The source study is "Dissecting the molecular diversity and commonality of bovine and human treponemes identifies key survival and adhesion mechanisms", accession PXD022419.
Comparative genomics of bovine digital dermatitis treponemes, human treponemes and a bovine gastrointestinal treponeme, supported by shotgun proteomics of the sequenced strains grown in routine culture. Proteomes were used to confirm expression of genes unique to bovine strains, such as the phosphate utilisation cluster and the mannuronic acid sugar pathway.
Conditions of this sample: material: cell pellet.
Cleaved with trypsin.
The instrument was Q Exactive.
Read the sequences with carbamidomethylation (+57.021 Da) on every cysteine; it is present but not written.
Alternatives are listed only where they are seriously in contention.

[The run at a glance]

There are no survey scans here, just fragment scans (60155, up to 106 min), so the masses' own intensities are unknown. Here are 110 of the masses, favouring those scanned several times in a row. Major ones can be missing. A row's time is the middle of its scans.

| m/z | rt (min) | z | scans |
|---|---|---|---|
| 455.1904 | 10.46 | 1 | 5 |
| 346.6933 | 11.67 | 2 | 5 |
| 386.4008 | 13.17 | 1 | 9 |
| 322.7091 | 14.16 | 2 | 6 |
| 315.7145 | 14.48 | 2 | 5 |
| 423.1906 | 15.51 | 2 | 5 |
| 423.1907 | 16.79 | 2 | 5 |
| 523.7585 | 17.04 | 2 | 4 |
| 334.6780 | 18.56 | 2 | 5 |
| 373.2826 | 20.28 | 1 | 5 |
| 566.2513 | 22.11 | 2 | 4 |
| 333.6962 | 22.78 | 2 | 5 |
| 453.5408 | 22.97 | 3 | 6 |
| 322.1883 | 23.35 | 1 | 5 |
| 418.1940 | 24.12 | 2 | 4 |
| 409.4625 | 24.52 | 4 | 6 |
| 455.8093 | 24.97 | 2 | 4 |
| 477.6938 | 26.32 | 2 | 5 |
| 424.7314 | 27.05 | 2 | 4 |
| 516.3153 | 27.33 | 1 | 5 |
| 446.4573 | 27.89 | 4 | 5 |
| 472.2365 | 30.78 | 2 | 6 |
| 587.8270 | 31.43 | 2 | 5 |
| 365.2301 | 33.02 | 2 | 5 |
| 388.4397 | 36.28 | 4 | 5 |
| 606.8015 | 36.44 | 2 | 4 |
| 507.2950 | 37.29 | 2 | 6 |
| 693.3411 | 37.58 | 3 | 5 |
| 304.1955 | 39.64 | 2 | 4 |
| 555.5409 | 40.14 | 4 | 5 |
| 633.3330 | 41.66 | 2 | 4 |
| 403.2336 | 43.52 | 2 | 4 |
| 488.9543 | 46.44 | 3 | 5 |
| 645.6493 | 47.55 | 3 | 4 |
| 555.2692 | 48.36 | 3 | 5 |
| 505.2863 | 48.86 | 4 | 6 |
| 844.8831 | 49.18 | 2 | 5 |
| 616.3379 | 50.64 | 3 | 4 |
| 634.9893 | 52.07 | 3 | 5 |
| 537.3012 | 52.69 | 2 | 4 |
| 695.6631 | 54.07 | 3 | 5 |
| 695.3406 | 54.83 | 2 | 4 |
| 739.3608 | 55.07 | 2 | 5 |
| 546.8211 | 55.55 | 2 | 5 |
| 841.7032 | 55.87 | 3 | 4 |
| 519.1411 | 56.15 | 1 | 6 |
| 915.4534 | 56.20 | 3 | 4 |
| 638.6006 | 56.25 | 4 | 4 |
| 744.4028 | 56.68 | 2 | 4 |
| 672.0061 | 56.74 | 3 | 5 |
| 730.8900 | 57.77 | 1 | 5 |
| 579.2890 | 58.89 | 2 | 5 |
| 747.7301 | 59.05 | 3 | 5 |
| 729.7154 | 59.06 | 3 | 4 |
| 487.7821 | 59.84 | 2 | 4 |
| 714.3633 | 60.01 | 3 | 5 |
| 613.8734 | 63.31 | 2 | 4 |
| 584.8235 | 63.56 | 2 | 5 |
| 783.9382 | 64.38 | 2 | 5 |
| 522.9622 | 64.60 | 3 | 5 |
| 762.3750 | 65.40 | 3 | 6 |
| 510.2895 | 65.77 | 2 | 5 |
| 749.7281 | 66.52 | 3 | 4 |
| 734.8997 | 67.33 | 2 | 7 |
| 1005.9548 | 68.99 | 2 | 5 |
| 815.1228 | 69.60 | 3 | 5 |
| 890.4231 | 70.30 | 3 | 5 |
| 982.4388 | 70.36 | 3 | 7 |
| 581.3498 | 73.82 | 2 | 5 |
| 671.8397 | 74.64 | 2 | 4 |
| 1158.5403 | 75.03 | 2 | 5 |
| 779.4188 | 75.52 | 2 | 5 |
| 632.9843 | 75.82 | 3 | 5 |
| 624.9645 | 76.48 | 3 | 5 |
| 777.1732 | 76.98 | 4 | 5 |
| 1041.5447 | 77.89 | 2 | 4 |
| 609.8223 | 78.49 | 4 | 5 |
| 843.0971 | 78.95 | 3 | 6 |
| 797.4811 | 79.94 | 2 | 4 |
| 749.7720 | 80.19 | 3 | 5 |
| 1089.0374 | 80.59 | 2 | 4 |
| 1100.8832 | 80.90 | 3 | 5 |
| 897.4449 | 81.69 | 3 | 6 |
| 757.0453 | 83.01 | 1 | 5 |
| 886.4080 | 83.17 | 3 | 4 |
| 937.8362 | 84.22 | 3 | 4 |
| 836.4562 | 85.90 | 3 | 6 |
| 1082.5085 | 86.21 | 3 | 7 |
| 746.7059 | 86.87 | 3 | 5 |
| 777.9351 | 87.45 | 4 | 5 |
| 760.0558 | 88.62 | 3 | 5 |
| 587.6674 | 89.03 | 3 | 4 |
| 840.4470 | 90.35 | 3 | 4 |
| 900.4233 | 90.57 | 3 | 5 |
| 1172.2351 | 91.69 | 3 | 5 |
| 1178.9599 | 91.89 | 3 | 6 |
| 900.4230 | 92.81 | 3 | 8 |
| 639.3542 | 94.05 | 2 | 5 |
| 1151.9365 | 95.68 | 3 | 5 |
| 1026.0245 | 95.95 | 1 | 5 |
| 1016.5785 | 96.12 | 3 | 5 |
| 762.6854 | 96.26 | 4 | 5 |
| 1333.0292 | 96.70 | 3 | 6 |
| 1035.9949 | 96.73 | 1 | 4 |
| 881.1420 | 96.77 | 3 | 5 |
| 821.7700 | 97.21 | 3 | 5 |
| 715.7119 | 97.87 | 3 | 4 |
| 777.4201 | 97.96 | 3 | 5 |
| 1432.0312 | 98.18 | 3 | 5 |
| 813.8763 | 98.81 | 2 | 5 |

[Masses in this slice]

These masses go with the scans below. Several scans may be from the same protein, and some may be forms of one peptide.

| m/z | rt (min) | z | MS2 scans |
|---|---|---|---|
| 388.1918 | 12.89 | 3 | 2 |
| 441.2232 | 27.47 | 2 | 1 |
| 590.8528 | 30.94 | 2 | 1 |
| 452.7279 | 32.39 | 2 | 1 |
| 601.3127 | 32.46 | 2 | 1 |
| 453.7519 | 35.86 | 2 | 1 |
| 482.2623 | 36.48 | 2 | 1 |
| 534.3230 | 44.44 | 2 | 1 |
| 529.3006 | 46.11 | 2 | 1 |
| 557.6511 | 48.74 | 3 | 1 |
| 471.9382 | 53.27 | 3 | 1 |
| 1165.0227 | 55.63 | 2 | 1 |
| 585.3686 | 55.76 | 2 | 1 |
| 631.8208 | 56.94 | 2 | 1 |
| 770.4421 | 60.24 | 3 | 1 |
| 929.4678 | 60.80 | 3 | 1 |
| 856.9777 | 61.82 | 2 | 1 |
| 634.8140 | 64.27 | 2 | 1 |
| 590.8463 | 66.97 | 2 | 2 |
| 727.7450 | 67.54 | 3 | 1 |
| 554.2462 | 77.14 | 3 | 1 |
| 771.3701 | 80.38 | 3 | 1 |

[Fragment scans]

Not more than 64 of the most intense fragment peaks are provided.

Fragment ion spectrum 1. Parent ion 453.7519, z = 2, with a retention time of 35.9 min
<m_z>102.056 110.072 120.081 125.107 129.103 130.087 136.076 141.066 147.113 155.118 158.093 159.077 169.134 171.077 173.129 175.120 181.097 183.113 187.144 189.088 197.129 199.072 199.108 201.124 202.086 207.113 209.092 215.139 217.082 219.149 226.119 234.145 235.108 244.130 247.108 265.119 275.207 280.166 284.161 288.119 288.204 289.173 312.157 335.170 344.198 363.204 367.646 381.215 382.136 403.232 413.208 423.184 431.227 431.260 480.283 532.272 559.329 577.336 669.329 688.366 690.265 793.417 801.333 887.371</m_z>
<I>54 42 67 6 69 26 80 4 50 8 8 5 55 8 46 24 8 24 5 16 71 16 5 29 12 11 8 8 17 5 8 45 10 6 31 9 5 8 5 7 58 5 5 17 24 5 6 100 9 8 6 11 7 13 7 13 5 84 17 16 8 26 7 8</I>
Candidate peptides:
1. LSEPVFSK, probability 0.99
Identified fragments: 381.22 (y3); 577.34 (y5); 129.10 (y1-H2O); 120.08 (F immonium); 102.06 (E immonium); 147.11 (y1); 173.13 (a2); 234.15 (y2); 201.12 (b2); 130.09 (y1-NH3); 793.42 (y7); 344.20 (int. PVF); 183.11 (b2-H2O); 688.37 (y6-H2O); 280.17 (y5-H2O^2+); 480.28 (y4); 431.23 (int. PVFS); 363.20 (y3-H2O); 312.16 (b3-H2O); 289.17 (y5^2+); 559.33 (y5-H2O)

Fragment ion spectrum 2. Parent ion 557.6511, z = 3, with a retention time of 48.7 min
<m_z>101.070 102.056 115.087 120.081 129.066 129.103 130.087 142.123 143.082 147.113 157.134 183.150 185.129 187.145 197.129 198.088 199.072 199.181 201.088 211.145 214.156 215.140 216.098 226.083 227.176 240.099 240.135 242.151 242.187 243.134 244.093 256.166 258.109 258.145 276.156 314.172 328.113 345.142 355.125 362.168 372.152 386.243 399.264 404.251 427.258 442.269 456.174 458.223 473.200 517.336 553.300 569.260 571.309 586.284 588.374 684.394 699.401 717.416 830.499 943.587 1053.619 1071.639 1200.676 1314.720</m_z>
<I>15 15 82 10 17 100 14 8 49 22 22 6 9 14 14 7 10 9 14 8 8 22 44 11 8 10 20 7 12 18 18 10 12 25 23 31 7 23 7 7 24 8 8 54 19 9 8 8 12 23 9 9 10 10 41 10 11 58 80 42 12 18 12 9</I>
Candidate peptides:
1. AALTNEQIIEAIKEK, probability 0.99
Identified fragments: 129.10 (y1-H2O); 115.09 (a2); 830.50 (y7); 717.42 (y6); 404.25 (y3); 143.08 (b2); 216.10 (int. TN); 943.59 (y8); 588.37 (y5); 314.17 (int. IEA); 258.15 (y2-H2O); 372.15 (int. NEQ); 517.34 (y4); 345.14 (int. TNE); 276.16 (y2); 157.13 (int. AL-CO); 215.14 (int. LT); 147.11 (y1); 427.26 (int. IIEA); 1071.64 (y9); 243.13 (int. IE); 244.09 (int. NE); 102.06 (E immonium); 101.07 (Q immonium); 187.15 (int. LT-CO); 197.13 (int. LT-H2O); 201.09 (int. EA); 130.09 (y1-NH3); 242.19 (int. IK); 473.20 (int. TNEQ); 1200.68 (y10); 258.11 (int. EQ); 699.40 (y6-H2O); 226.08 (int. NE-H2O); 256.17 (b3); 240.10 (int. EQ-H2O); 1314.72 (y11); 199.18 (int. II-CO); 185.13 (int. AL); 442.27 (int. EAIK); 214.16 (int. QI-CO); 227.18 (int. II); 386.24 (y3-H2O); 458.22 (int. LTNE); 242.15 (int. QI); 198.09 (int. TN-H2O)

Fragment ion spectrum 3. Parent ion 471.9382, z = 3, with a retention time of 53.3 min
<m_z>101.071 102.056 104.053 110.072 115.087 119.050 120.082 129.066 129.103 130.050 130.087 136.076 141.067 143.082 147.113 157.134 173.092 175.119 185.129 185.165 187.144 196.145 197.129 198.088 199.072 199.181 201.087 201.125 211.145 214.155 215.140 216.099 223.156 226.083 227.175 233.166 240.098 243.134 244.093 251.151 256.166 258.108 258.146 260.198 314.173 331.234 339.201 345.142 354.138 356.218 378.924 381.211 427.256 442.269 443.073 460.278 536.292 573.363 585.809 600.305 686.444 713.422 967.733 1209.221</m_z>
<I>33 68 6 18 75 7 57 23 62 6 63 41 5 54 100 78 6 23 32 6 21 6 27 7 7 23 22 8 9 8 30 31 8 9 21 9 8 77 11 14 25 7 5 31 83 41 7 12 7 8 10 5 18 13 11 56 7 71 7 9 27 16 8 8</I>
Compared with scan 2, this peptide measures about 257.14 Da lighter. Shared peaks include scan 2's b2, b3 and y1. Moved by the same mass: that scan's y4 to 260.20 (y2 here), y5 to 331.23 (y3 here), y6 to 460.28 (y4 here), y7 to 573.36 (y5 here), y8 to 686.44 (y6 here).
Candidate peptides:
1. AALTNEQIIEAIK, probability 0.99
Identified fragments: 147.11 (y1); 314.17 (int. IEA); 115.09 (a2); 573.36 (y5); 102.06 (E immonium); 130.09 (y1-NH3); 129.10 (y1-H2O); 460.28 (y4); 143.08 (b2); 331.23 (y3); 101.07 (Q immonium); 260.20 (y2); 686.44 (y6); 256.17 (b3); 427.26 (int. IIEA); 442.27 (y4-H2O); 345.14 (int. TNE); 600.31 (b6); 356.22 (int. IIE); 339.20 (b4-H2O)

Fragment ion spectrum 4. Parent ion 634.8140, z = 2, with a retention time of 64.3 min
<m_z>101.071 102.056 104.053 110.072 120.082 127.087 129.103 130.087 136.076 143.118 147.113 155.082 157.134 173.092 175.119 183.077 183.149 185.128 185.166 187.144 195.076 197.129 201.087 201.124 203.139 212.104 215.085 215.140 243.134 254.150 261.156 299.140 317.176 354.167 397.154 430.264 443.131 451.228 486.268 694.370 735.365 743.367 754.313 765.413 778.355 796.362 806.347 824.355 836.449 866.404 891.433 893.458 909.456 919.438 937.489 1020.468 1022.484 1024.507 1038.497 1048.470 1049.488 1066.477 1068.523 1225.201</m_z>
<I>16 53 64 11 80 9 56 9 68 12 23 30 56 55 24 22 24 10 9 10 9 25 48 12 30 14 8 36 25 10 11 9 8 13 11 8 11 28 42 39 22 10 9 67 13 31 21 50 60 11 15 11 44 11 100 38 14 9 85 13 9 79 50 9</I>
Candidate peptides:
1. EAMTAAGAVIEIA with a sodium ion in place of a proton (+21.982 Da); the site is not settled, probability 0.90
Identified fragments: 937.49 (y10); 1038.50 (a11); 1066.48 (b11); 765.41 (y8); 104.05 (M immonium); 836.45 (y9); 173.09 (a2); 102.06 (a1); 1068.52 (y11); 201.09 (b2); 694.37 (y7); 203.14 (y2); 183.08 (b2-H2O); 354.17 (y3); 1048.47 (b11-H2O); 185.13 (y2-H2O)

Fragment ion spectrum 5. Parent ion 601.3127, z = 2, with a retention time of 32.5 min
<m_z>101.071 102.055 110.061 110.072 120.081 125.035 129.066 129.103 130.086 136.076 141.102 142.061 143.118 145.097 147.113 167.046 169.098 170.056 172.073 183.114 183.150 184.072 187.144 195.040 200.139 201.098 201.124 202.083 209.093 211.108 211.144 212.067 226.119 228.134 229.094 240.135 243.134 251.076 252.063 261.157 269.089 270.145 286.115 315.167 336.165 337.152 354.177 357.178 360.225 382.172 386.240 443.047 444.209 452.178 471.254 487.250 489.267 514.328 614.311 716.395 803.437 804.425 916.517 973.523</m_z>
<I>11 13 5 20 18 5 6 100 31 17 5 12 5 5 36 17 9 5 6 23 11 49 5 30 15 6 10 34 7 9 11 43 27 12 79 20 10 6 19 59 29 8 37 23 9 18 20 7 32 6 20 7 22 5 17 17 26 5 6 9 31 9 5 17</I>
Candidate peptides:
1. NNGLSNIEVNK, probability 0.99
Identified fragments: 129.10 (y1-H2O); 229.09 (b2); 261.16 (y2); 212.07 (b2-NH3); 286.12 (b3); 147.11 (y1); 360.23 (y3); 803.44 (y7); 130.09 (y1-NH3); 269.09 (b3-NH3); 489.27 (y4); 315.17 (int. LSN); 444.21 (int. SNIE); 973.52 (y9); 471.25 (y4-H2O); 102.06 (E immonium); 716.40 (y6); 357.18 (int. NIE); 201.10 (a2); 382.17 (b4-NH3); 916.52 (y8)

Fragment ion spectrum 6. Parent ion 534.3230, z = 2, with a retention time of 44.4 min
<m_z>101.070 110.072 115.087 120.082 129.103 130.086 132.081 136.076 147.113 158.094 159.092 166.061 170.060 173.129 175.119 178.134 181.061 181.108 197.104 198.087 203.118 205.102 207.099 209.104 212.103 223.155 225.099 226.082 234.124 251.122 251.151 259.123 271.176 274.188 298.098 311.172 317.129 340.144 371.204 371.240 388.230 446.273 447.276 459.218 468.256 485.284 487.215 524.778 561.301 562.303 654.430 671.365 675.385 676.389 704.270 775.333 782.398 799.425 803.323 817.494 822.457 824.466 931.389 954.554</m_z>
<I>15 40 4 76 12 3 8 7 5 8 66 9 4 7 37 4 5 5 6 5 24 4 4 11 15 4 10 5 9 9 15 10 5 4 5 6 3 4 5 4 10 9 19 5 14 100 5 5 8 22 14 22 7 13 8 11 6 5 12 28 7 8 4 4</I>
Candidate peptides:
1. LHYGPLVLR, probability 0.99
Identified fragments: 110.07 (H immonium); 175.12 (y1); 817.49 (y7); 251.15 (b2); 654.43 (y6); 158.09 (y1-NH3); 136.08 (Y immonium); 271.18 (y2-NH3); 954.55 (y8); 223.16 (a2)
Probable second peptide in the scan: FMAHCGVQWPNVR (3+, m/z 534.59): 274.19 (y2); 388.23 (y3); 485.28 (y4); 487.22 (b4); 671.37 (y5); 704.27 (b6); 799.43 (y6); 931.39 (b8)

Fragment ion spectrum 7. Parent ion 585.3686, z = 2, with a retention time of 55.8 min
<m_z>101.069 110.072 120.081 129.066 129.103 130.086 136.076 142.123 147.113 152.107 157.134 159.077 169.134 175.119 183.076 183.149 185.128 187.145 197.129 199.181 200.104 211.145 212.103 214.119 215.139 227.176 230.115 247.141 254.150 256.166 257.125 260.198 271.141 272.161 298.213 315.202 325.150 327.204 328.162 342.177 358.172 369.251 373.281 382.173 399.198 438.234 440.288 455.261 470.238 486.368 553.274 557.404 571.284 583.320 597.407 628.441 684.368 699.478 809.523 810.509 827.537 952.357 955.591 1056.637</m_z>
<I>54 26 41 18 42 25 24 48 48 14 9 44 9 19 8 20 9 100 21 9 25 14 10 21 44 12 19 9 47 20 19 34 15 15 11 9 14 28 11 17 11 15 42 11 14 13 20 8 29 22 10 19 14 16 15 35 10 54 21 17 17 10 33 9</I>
Candidate peptides:
1. ITGAQAAAILLK, probability 0.99
Identified fragments: 187.15 (a2); 699.48 (y7); 147.11 (y1); 254.15 (b3-H2O); 215.14 (b2); 159.08 (int. TG); 129.10 (y1-H2O); 373.28 (y3); 628.44 (y6); 260.20 (y2); 955.59 (y10); 327.20 (int. AAAI); 130.09 (y1-NH3); 200.10 (int. AQ); 486.37 (y4); 197.13 (b2-H2O); 214.12 (int. AAA); 256.17 (int. AAI); 557.40 (y5); 257.13 (int. GAQ); 230.12 (int. TGA); 129.07 (int. GA); 810.51 (y8-NH3); 827.54 (y8); 342.18 (int. AQAA); 369.25 (int. AAIL); 272.16 (b3); 271.14 (int. AQA); 227.18 (int. IL); 358.17 (int. TGAQ); 328.16 (int. GAQA); 298.21 (int. AIL); 212.10 (int. TGA-H2O); 684.37 (b8); 185.13 (int. AI); 199.18 (int. IL-CO); 1056.64 (y11); 157.13 (int. AI-CO)

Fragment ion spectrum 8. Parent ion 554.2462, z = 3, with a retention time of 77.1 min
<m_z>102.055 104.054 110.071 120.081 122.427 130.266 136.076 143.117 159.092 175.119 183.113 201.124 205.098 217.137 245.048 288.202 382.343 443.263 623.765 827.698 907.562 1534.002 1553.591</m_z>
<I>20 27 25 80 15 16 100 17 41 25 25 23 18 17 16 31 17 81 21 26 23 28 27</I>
Candidate peptides: unidentified

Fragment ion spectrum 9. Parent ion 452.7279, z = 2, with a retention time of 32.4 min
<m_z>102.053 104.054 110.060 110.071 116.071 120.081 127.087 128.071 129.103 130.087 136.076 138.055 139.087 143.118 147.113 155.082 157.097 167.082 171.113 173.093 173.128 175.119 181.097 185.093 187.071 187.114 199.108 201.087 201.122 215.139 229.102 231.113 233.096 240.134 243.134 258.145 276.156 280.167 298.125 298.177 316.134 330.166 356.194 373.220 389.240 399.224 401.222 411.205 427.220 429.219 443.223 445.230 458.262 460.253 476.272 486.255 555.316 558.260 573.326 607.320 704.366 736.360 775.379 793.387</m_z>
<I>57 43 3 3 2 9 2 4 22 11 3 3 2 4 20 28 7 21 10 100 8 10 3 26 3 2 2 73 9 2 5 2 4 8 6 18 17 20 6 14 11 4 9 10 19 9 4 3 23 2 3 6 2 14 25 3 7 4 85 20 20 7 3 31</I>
Candidate peptides:
1. AEMPSLEK, probability 0.99
Identified fragments: 173.09 (a2); 573.33 (y5); 201.09 (b2); 104.05 (M immonium); 185.09 (int. PS); 476.27 (y4); 427.22 (int. PSLE); 129.10 (y1-H2O); 167.08 (int. PS-H2O); 147.11 (y1); 280.17 (int. PSL-H2O); 704.37 (y6); 389.24 (y3); 258.15 (y2-H2O); 276.16 (y2); 298.18 (int. PSL); 130.09 (y1-NH3); 316.13 (int. MPS); 201.12 (int. SL); 173.13 (int. SL-CO); 157.10 (int. PS-CO); 555.32 (y5-H2O); 243.13 (int. LE); 298.13 (int. MPS-H2O); 229.10 (int. MP); 330.17 (int. SLE); 429.22 (int. MPSL); 215.14 (int. LE-CO); 458.26 (y4-H2O)

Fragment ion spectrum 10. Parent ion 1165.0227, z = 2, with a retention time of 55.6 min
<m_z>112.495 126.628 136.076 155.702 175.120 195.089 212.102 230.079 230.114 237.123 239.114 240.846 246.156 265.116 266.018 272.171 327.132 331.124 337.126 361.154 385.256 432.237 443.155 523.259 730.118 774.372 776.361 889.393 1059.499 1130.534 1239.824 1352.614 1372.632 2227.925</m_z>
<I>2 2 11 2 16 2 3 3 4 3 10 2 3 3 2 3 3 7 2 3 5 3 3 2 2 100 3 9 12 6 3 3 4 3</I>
Candidate peptides:
1. YTNDTQAYNQAGIDPNMWAR, probability 0.90
Identified fragments: 774.37 (y6); 175.12 (y1); 1059.50 (y9); 136.08 (Y immonium); 889.39 (y7); 331.12 (int. TND); 1130.53 (y10); 230.11 (int. TQ); 1372.63 (y12); 246.16 (y2); 432.24 (y3); 265.12 (b2); 212.10 (int. PN); 237.12 (a2); 361.15 (b3-H2O)

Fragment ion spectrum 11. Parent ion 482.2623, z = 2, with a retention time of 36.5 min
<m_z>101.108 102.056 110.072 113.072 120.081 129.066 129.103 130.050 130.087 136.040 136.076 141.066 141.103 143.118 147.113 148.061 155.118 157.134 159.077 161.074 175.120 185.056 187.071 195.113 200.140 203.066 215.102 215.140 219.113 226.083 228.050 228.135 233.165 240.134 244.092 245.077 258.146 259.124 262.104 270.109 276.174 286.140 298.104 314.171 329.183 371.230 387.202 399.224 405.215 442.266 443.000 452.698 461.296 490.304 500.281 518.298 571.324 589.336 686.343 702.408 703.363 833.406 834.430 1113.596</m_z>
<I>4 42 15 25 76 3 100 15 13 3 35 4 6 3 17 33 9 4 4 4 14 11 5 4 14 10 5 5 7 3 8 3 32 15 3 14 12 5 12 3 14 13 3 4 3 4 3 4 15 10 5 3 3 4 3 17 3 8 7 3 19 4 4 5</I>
Candidate peptides:
1. IFKELANE, probability 0.70
2. IFKEALNE, probability 0.05
3. other, probability 0.25
These differ by one swap of neighbours.
Identified fragments, assuming the first: 120.08 (F immonium); 102.06 (E immonium); 148.06 (y1); 233.17 (a2); 703.36 (y6); 518.30 (b4); 405.22 (int. FKE); 130.05 (y1-H2O); 245.08 (y2-NH3); 262.10 (y2); 442.27 (int. KELA); 490.30 (a4); 101.11 (K immonium); 314.17 (int. ELA); 371.23 (int. KEL); 833.41 (y7-NH3); 387.20 (int. FKE-H2O); 244.09 (y2-H2O)

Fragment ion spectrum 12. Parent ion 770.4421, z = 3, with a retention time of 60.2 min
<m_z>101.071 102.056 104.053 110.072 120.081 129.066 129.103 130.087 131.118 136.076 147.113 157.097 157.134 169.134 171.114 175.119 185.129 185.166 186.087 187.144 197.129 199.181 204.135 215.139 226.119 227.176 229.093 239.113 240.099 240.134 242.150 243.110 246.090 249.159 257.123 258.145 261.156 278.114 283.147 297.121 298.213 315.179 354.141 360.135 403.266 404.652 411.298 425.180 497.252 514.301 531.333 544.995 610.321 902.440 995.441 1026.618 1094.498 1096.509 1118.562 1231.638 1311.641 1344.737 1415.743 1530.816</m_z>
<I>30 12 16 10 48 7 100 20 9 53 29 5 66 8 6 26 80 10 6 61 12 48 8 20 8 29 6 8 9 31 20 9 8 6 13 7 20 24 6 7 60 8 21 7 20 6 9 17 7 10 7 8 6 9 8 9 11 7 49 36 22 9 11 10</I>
Candidate peptides:
1. ALILLQQNAILSEEELQGAKK, probability 0.90
Identified fragments: 129.10 (y1-H2O); 185.13 (b2); 157.13 (a2); 298.21 (b3); 1118.56 (y10); 101.07 (Q immonium); 147.11 (y1); 130.09 (y1-NH3); 403.27 (y4); 257.12 (int. QGA); 102.06 (E immonium); 514.30 (y5-NH3); 1344.74 (y12); 411.30 (b4)

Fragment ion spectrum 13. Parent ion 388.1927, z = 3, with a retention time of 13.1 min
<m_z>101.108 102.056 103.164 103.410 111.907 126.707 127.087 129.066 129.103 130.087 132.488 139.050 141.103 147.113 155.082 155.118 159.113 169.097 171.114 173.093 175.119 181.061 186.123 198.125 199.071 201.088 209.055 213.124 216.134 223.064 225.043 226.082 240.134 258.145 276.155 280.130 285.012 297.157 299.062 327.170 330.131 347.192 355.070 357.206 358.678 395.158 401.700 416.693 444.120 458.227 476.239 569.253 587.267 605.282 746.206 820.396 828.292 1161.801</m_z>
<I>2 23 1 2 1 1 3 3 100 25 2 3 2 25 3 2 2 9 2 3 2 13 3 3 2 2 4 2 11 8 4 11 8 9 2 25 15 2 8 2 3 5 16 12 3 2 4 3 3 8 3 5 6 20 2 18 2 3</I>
Candidate peptides:
1. ENVSKEEAEK, probability 0.99
Identified fragments: 129.10 (y1-H2O); 147.11 (y1); 130.09 (y1-NH3); 102.06 (a1); 605.28 (y5); 820.40 (y7); 226.08 (b2-H2O); 258.15 (y2-H2O); 458.23 (y4-H2O); 587.27 (y5-H2O); 347.19 (y3); 401.70 (y7-H2O^2+); 358.68 (y6-NH3^2+); 476.24 (y4); 330.13 (int. EEA); 101.11 (K immonium); 276.16 (y2)

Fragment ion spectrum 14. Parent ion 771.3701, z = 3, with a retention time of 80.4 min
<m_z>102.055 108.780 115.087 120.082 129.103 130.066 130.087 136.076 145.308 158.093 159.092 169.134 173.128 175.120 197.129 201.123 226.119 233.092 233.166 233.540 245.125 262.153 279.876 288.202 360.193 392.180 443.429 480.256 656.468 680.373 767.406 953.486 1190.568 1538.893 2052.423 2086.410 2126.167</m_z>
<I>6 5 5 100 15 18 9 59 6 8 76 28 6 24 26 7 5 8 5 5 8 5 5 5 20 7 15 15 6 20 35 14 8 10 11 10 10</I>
Candidate peptides:
1. YSFPVYLDESGTWSSIFASR, probability 0.90
Identified fragments: 120.08 (F immonium); 159.09 (W immonium); 136.08 (Y immonium); 767.41 (y7); 169.13 (int. PV-CO); 197.13 (int. PV); 175.12 (y1); 680.37 (y6); 360.19 (int. PVY); 480.26 (y4); 953.49 (y8); 233.09 (b2-H2O); 245.13 (y2-NH3); 158.09 (y1-NH3); 201.12 (int. SI); 392.18 (int. YLD); 173.13 (int. SI-CO); 102.06 (E immonium); 262.15 (y2)

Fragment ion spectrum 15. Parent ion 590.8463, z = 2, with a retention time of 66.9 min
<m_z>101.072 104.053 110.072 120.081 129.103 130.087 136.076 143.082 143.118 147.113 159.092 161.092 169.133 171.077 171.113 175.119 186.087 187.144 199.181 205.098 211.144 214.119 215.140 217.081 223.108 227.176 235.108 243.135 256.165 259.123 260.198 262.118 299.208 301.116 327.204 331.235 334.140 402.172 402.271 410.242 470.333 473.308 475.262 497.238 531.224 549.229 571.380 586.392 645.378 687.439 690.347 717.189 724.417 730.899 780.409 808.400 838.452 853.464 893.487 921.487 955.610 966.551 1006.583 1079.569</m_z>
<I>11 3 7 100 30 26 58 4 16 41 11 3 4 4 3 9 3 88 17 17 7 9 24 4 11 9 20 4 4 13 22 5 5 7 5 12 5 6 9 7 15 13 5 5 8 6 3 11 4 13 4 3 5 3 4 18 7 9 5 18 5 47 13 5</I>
Candidate peptides:
1. TILELSELIK with a sodium ion in place of a proton (+21.982 Da); the site is not settled, probability 0.90
Identified fragments: 187.14 (a2); 966.55 (y8); 147.11 (y1); 129.10 (y1-H2O); 130.09 (y1-NH3); 215.14 (b2); 260.20 (y2); 921.49 (b8); 808.40 (b7); 853.46 (y7); 724.42 (y6); 475.26 (y8-NH3^2+); 780.41 (a7)

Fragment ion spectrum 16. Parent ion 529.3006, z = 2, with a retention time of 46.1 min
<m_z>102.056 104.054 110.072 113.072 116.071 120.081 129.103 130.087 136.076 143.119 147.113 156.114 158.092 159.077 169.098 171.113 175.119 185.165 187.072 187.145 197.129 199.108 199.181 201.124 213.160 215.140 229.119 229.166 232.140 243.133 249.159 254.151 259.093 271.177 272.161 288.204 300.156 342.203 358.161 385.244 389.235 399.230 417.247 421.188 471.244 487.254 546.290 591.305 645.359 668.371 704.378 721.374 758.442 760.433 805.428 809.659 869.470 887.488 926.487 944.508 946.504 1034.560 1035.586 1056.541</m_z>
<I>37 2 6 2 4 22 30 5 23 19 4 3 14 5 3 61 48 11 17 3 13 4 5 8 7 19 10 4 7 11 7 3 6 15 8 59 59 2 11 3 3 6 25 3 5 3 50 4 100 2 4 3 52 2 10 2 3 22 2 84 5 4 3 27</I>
Candidate peptides:
1. EILGVEELR, probability 0.85
2. other, probability 0.15
Identified fragments: 645.36 (y5); 288.20 (y2); 546.29 (y4); 175.12 (y1); 102.06 (a1); 417.25 (y3); 215.14 (a2); 271.18 (y2-NH3); 158.09 (y1-NH3); 358.16 (int. VEE); 243.13 (b2); 471.24 (int. VEEL)

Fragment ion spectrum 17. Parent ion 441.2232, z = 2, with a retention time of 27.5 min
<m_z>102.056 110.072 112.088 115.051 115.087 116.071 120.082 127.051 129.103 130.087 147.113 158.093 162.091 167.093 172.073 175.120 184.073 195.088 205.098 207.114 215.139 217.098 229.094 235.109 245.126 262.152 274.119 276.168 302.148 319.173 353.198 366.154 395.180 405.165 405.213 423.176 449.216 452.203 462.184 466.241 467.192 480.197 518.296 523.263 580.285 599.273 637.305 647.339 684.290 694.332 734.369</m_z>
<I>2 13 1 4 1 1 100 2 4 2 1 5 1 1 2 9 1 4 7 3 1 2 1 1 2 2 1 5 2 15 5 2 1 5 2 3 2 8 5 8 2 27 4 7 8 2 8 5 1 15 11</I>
Candidate peptides:
1. FSEIETR, probability 0.99
Identified fragments: 120.08 (F immonium); 734.37 (y6); 175.12 (y1); 647.34 (y5); 276.17 (y2); 158.09 (y1-NH3); 518.30 (y4); 207.11 (a2); 217.10 (b2-H2O); 102.06 (E immonium); 405.21 (y3); 112.09 (R-NH3 immonium); 235.11 (b2)
Probable second peptide in the scan: HGGGGGGFGGGGFGSR (3+, m/z 440.87): 195.09 (b2); 262.15 (y2); 319.17 (y3); 366.15 (b5); 423.18 (b6); 466.24 (y4); 480.20 (b7); 523.26 (y5); 580.29 (y6); 637.31 (y7); 684.29 (b9); 694.33 (y8)

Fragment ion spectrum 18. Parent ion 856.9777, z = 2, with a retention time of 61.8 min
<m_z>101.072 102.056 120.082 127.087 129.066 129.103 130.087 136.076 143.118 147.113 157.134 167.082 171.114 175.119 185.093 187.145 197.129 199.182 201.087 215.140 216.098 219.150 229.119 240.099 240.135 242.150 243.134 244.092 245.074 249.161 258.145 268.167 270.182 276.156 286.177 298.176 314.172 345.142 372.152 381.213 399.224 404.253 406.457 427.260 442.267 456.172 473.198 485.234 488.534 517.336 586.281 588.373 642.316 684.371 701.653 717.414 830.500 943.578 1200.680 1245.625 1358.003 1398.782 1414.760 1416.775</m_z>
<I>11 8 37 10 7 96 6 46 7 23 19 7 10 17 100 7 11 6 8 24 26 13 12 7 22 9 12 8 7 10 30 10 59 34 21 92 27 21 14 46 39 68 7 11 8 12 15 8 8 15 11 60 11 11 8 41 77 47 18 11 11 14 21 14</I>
Compared with scan 2, the neutral mass is about 42.01 Da heavier. Shared peaks include scan 2's y2, y3, y4, y5, y6, y7, y8 and y10. Shifted by that mass: that scan's b2 to 185.09, b3 to 298.18.
Candidate peptides:
1. [+42.0106]-AALTNEQIIEAIKEK, probability 0.99
Identified fragments: 185.09 (b2); 129.10 (y1-H2O); 298.18 (b3); 830.50 (y7); 404.25 (y3); 588.37 (y5); 270.18 (a3); 943.58 (y8); 381.21 (b4-H2O); 717.41 (y6); 399.22 (b4); 276.16 (y2); 258.15 (y2-H2O); 314.17 (int. IEA); 216.10 (int. TN); 215.14 (int. LT); 147.11 (y1); 286.18 (int. ALT); 345.14 (int. TNE); 1200.68 (y10); 473.20 (int. TNEQ); 517.34 (y4); 372.15 (int. NEQ); 243.13 (int. IE); 427.26 (int. IIEA); 197.13 (int. LT-H2O); 642.32 (b6); 101.07 (Q immonium); 268.17 (int. ALT-H2O); 242.15 (int. QI); 201.09 (int. EA); 442.27 (int. EAIK); 102.06 (E immonium); 485.23 (int. NEQI); 244.09 (int. NE); 167.08 (b2-H2O); 187.15 (int. LT-CO); 130.09 (y1-NH3)

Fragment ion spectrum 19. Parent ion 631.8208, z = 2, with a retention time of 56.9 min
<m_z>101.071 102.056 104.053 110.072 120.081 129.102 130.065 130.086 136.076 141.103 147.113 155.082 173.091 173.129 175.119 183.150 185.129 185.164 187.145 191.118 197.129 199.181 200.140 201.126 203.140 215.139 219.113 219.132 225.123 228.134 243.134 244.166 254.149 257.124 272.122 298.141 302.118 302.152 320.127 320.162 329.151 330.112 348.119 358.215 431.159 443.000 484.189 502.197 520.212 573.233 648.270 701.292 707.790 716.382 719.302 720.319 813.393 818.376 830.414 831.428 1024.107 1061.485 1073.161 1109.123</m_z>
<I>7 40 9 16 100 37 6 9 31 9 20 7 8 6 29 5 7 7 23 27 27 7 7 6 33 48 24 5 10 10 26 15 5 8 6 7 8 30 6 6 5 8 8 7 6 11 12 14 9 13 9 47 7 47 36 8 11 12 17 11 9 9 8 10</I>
Candidate peptides:
1. EAM[+15.9949]TAAGAVIEIA, probability 0.99
Identified fragments: 701.29 (b8-H2O); 102.06 (a1); 719.30 (b8); 203.14 (y2); 502.20 (b5-H2O); 573.23 (b6-H2O); 818.38 (b9); 228.13 (int. GAV); 104.05 (M immonium); 520.21 (b5); 648.27 (b7); 330.11 (b3-H2O); 173.09 (a2); 348.12 (b3); 185.13 (y2-H2O); 431.16 (b4-H2O); 320.13 (a3)

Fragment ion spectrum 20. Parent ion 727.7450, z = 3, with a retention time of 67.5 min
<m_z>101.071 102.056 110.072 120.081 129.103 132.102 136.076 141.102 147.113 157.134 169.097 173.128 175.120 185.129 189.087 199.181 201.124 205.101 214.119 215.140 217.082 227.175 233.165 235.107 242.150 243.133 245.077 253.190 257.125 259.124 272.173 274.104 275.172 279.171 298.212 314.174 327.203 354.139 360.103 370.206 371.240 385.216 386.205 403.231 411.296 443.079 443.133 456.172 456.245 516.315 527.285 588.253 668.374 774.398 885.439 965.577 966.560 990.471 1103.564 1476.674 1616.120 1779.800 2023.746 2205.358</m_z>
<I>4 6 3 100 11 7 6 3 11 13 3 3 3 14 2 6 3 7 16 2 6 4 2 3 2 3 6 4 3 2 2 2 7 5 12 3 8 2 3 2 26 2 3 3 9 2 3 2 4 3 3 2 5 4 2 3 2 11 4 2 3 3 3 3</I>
Relative to scan 12, the neutral mass is about 128.09 Da lighter. Shared peaks include scan 12's b2, b3, b4 and y1. Shifted by that mass: scan 12's y4 to 275.17 (y3 here), y10 to 990.47 (y9 here).
Candidate peptides:
1. ALILLQQNAILSEEELQGAK, probability 0.99
Identified fragments: 185.13 (b2); 157.13 (a2); 298.21 (b3); 990.47 (y9); 147.11 (y1); 129.10 (y1-H2O); 411.30 (b4); 275.17 (y3); 102.06 (E immonium); 1103.56 (y10); 774.40 (y7); 101.07 (Q immonium); 314.17 (y6-H2O^2+); 965.58 (b9); 516.32 (y5); 403.23 (y4); 201.12 (y2-NH3); 386.21 (y4-NH3); 257.13 (int. QGA); 885.44 (y8-H2O)

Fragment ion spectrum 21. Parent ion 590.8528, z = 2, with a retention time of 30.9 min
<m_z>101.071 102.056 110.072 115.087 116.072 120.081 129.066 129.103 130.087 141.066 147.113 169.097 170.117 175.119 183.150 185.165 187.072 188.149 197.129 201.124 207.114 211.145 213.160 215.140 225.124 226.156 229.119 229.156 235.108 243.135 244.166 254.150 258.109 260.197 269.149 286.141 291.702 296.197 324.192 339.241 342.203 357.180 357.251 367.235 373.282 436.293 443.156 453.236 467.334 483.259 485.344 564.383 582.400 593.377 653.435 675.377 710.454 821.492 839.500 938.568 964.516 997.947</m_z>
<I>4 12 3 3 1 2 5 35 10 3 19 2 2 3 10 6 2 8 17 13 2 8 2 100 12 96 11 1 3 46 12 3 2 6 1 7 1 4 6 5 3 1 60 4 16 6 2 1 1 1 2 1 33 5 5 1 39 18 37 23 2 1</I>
Candidate peptides:
1. ELVEGAPKPLK, probability 0.99
Identified fragments: 215.14 (a2); 226.16 (int. PK); 357.25 (y3); 243.14 (b2); 710.45 (y7); 839.50 (y8); 129.10 (y1-H2O); 582.40 (y5); 938.57 (y9); 147.11 (y1); 821.49 (y8-H2O); 201.12 (int. VE-CO); 225.12 (b2-H2O); 102.06 (a1); 229.12 (int. VE); 183.15 (int. PL-CO); 130.09 (y1-NH3); 211.15 (int. PL); 286.14 (int. VEG); 436.29 (int. PKPL); 260.20 (y2); 324.19 (b3-H2O); 185.17 (int. LV-CO); 653.44 (y6); 129.07 (int. GA); 339.24 (y3-H2O); 101.07 (int. GA-CO); 342.20 (b3); 258.11 (int. EGA); 485.34 (y4); 187.07 (int. EG); 213.16 (int. LV); 169.10 (int. AP); 453.24 (b4-H2O); 357.18 (int. VEGA); 291.70 (y5^2+); 467.33 (y4-H2O)

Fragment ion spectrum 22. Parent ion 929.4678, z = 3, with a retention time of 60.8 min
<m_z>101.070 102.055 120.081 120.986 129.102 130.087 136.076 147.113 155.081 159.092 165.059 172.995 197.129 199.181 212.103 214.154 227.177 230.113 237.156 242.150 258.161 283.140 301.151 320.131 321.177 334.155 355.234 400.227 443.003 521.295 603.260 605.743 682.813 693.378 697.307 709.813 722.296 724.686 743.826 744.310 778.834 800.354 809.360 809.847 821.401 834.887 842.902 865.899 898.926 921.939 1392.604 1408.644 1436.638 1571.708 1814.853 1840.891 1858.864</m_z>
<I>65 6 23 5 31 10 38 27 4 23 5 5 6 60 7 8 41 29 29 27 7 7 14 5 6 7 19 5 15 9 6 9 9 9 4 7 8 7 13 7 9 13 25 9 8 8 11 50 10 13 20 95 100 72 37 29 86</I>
Candidate peptides:
1. TQAASTNSPSKSEMLFWVQTASLSSK, probability 0.60
2. other, probability 0.40
Identified fragments: 101.07 (Q immonium); 129.10 (y1-H2O); 230.11 (b2); 147.11 (y1); 120.08 (F immonium); 159.09 (W immonium); 301.15 (b3); 130.09 (y1-NH3); 693.38 (y7); 521.30 (y5); 283.14 (b3-H2O); 744.31 (b8-NH3); 212.10 (b2-H2O); 321.18 (y3); 102.06 (E immonium)

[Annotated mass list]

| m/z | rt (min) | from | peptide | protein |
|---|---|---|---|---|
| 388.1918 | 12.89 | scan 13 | ENVSKEEAEK | rplL |
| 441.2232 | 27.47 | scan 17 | FSEIETR | Zinc metallopeptidase (A0AAE6IX49) |
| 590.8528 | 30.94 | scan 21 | ELVEGAPKPLK | rplL |
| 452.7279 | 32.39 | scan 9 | AEMPSLEK | TlpA family protein disulfide reductase (A0AAE6M6Z3) |
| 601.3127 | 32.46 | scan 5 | NNGLSNIEVNK | Zinc metallopeptidase (A0AAE6IX49) |
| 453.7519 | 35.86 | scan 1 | LSEPVFSK | Zinc metallopeptidase (A0AAE6IX49) |
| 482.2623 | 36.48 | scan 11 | IFKELANE (uncertain) | TlpA family protein disulfide reductase (A0AAE6M6Z3), if the peptide is right |
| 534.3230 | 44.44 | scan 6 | LHYGPLVLR | Zinc metallopeptidase (A0AAE6IX49) |
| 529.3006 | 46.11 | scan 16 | EILGVEELR | - |
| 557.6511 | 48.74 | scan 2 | AALTNEQIIEAIKEK | rplL |
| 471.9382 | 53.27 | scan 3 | AALTNEQIIEAIK | rplL |
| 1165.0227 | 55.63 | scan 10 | YTNDTQAYNQAGIDPNMWAR | SPOR domain-containing protein (A0AAE6ISF6) |
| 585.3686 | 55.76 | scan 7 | ITGAQAAAILLK | Zinc metallopeptidase (A0AAE6IX49) |
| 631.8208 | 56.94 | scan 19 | EAM[+15.9949]TAAGAVIEIA | rplL |
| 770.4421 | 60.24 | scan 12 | ALILLQQNAILSEEELQGAKK | Zinc metallopeptidase (A0AAE6IX49) |
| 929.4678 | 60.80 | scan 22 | TQAASTNSPSKSEMLFWVQTASLSSK (uncertain) | SPOR domain-containing protein (A0AAE6ISF6), if the peptide is right |
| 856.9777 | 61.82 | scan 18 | [+42.0106]-AALTNEQIIEAIKEK | rplL |
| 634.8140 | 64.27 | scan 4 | EAMTAAGAVIEIA with a sodium ion in place of a proton (+21.982 Da); the site is not settled | rplL |
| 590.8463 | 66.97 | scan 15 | TILELSELIK with a sodium ion in place of a proton (+21.982 Da) (unlocalised) | rplL |
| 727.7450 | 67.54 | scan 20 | ALILLQQNAILSEEELQGAK | Zinc metallopeptidase (A0AAE6IX49) |
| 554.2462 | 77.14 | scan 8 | unknown | - |
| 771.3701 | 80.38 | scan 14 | YSFPVYLDESGTWSSIFASR | TlpA family protein disulfide reductase (A0AAE6M6Z3) |

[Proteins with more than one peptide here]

- Scans 1, 5, 6, 7, 12, 17 and 20: 7 peptides of Zinc metallopeptidase (FUT82_13775, A0AAE6IX49, Treponema phagedenis). These scans cover residues 32-38, 41-63, 81-88, 109-117 and 175-195 of its 227 residues.
- Scans 2, 3, 4, 13, 15, 18, 19 and 21: 6 peptides of Large ribosomal subunit protein bL12 (rplL, A0A0B7GZL7, Treponema phagedenis). These scans cover residues 2-26, 94-114 and 117-129 of its 129 residues.
- Scans 9 and 14: 2 peptides of TlpA family protein disulfide reductase (FUT82_04170, A0AAE6M6Z3, Treponema phagedenis). These scans cover residues 94-101 and 134-153 of its 192 residues. Scan 11 may belong here too.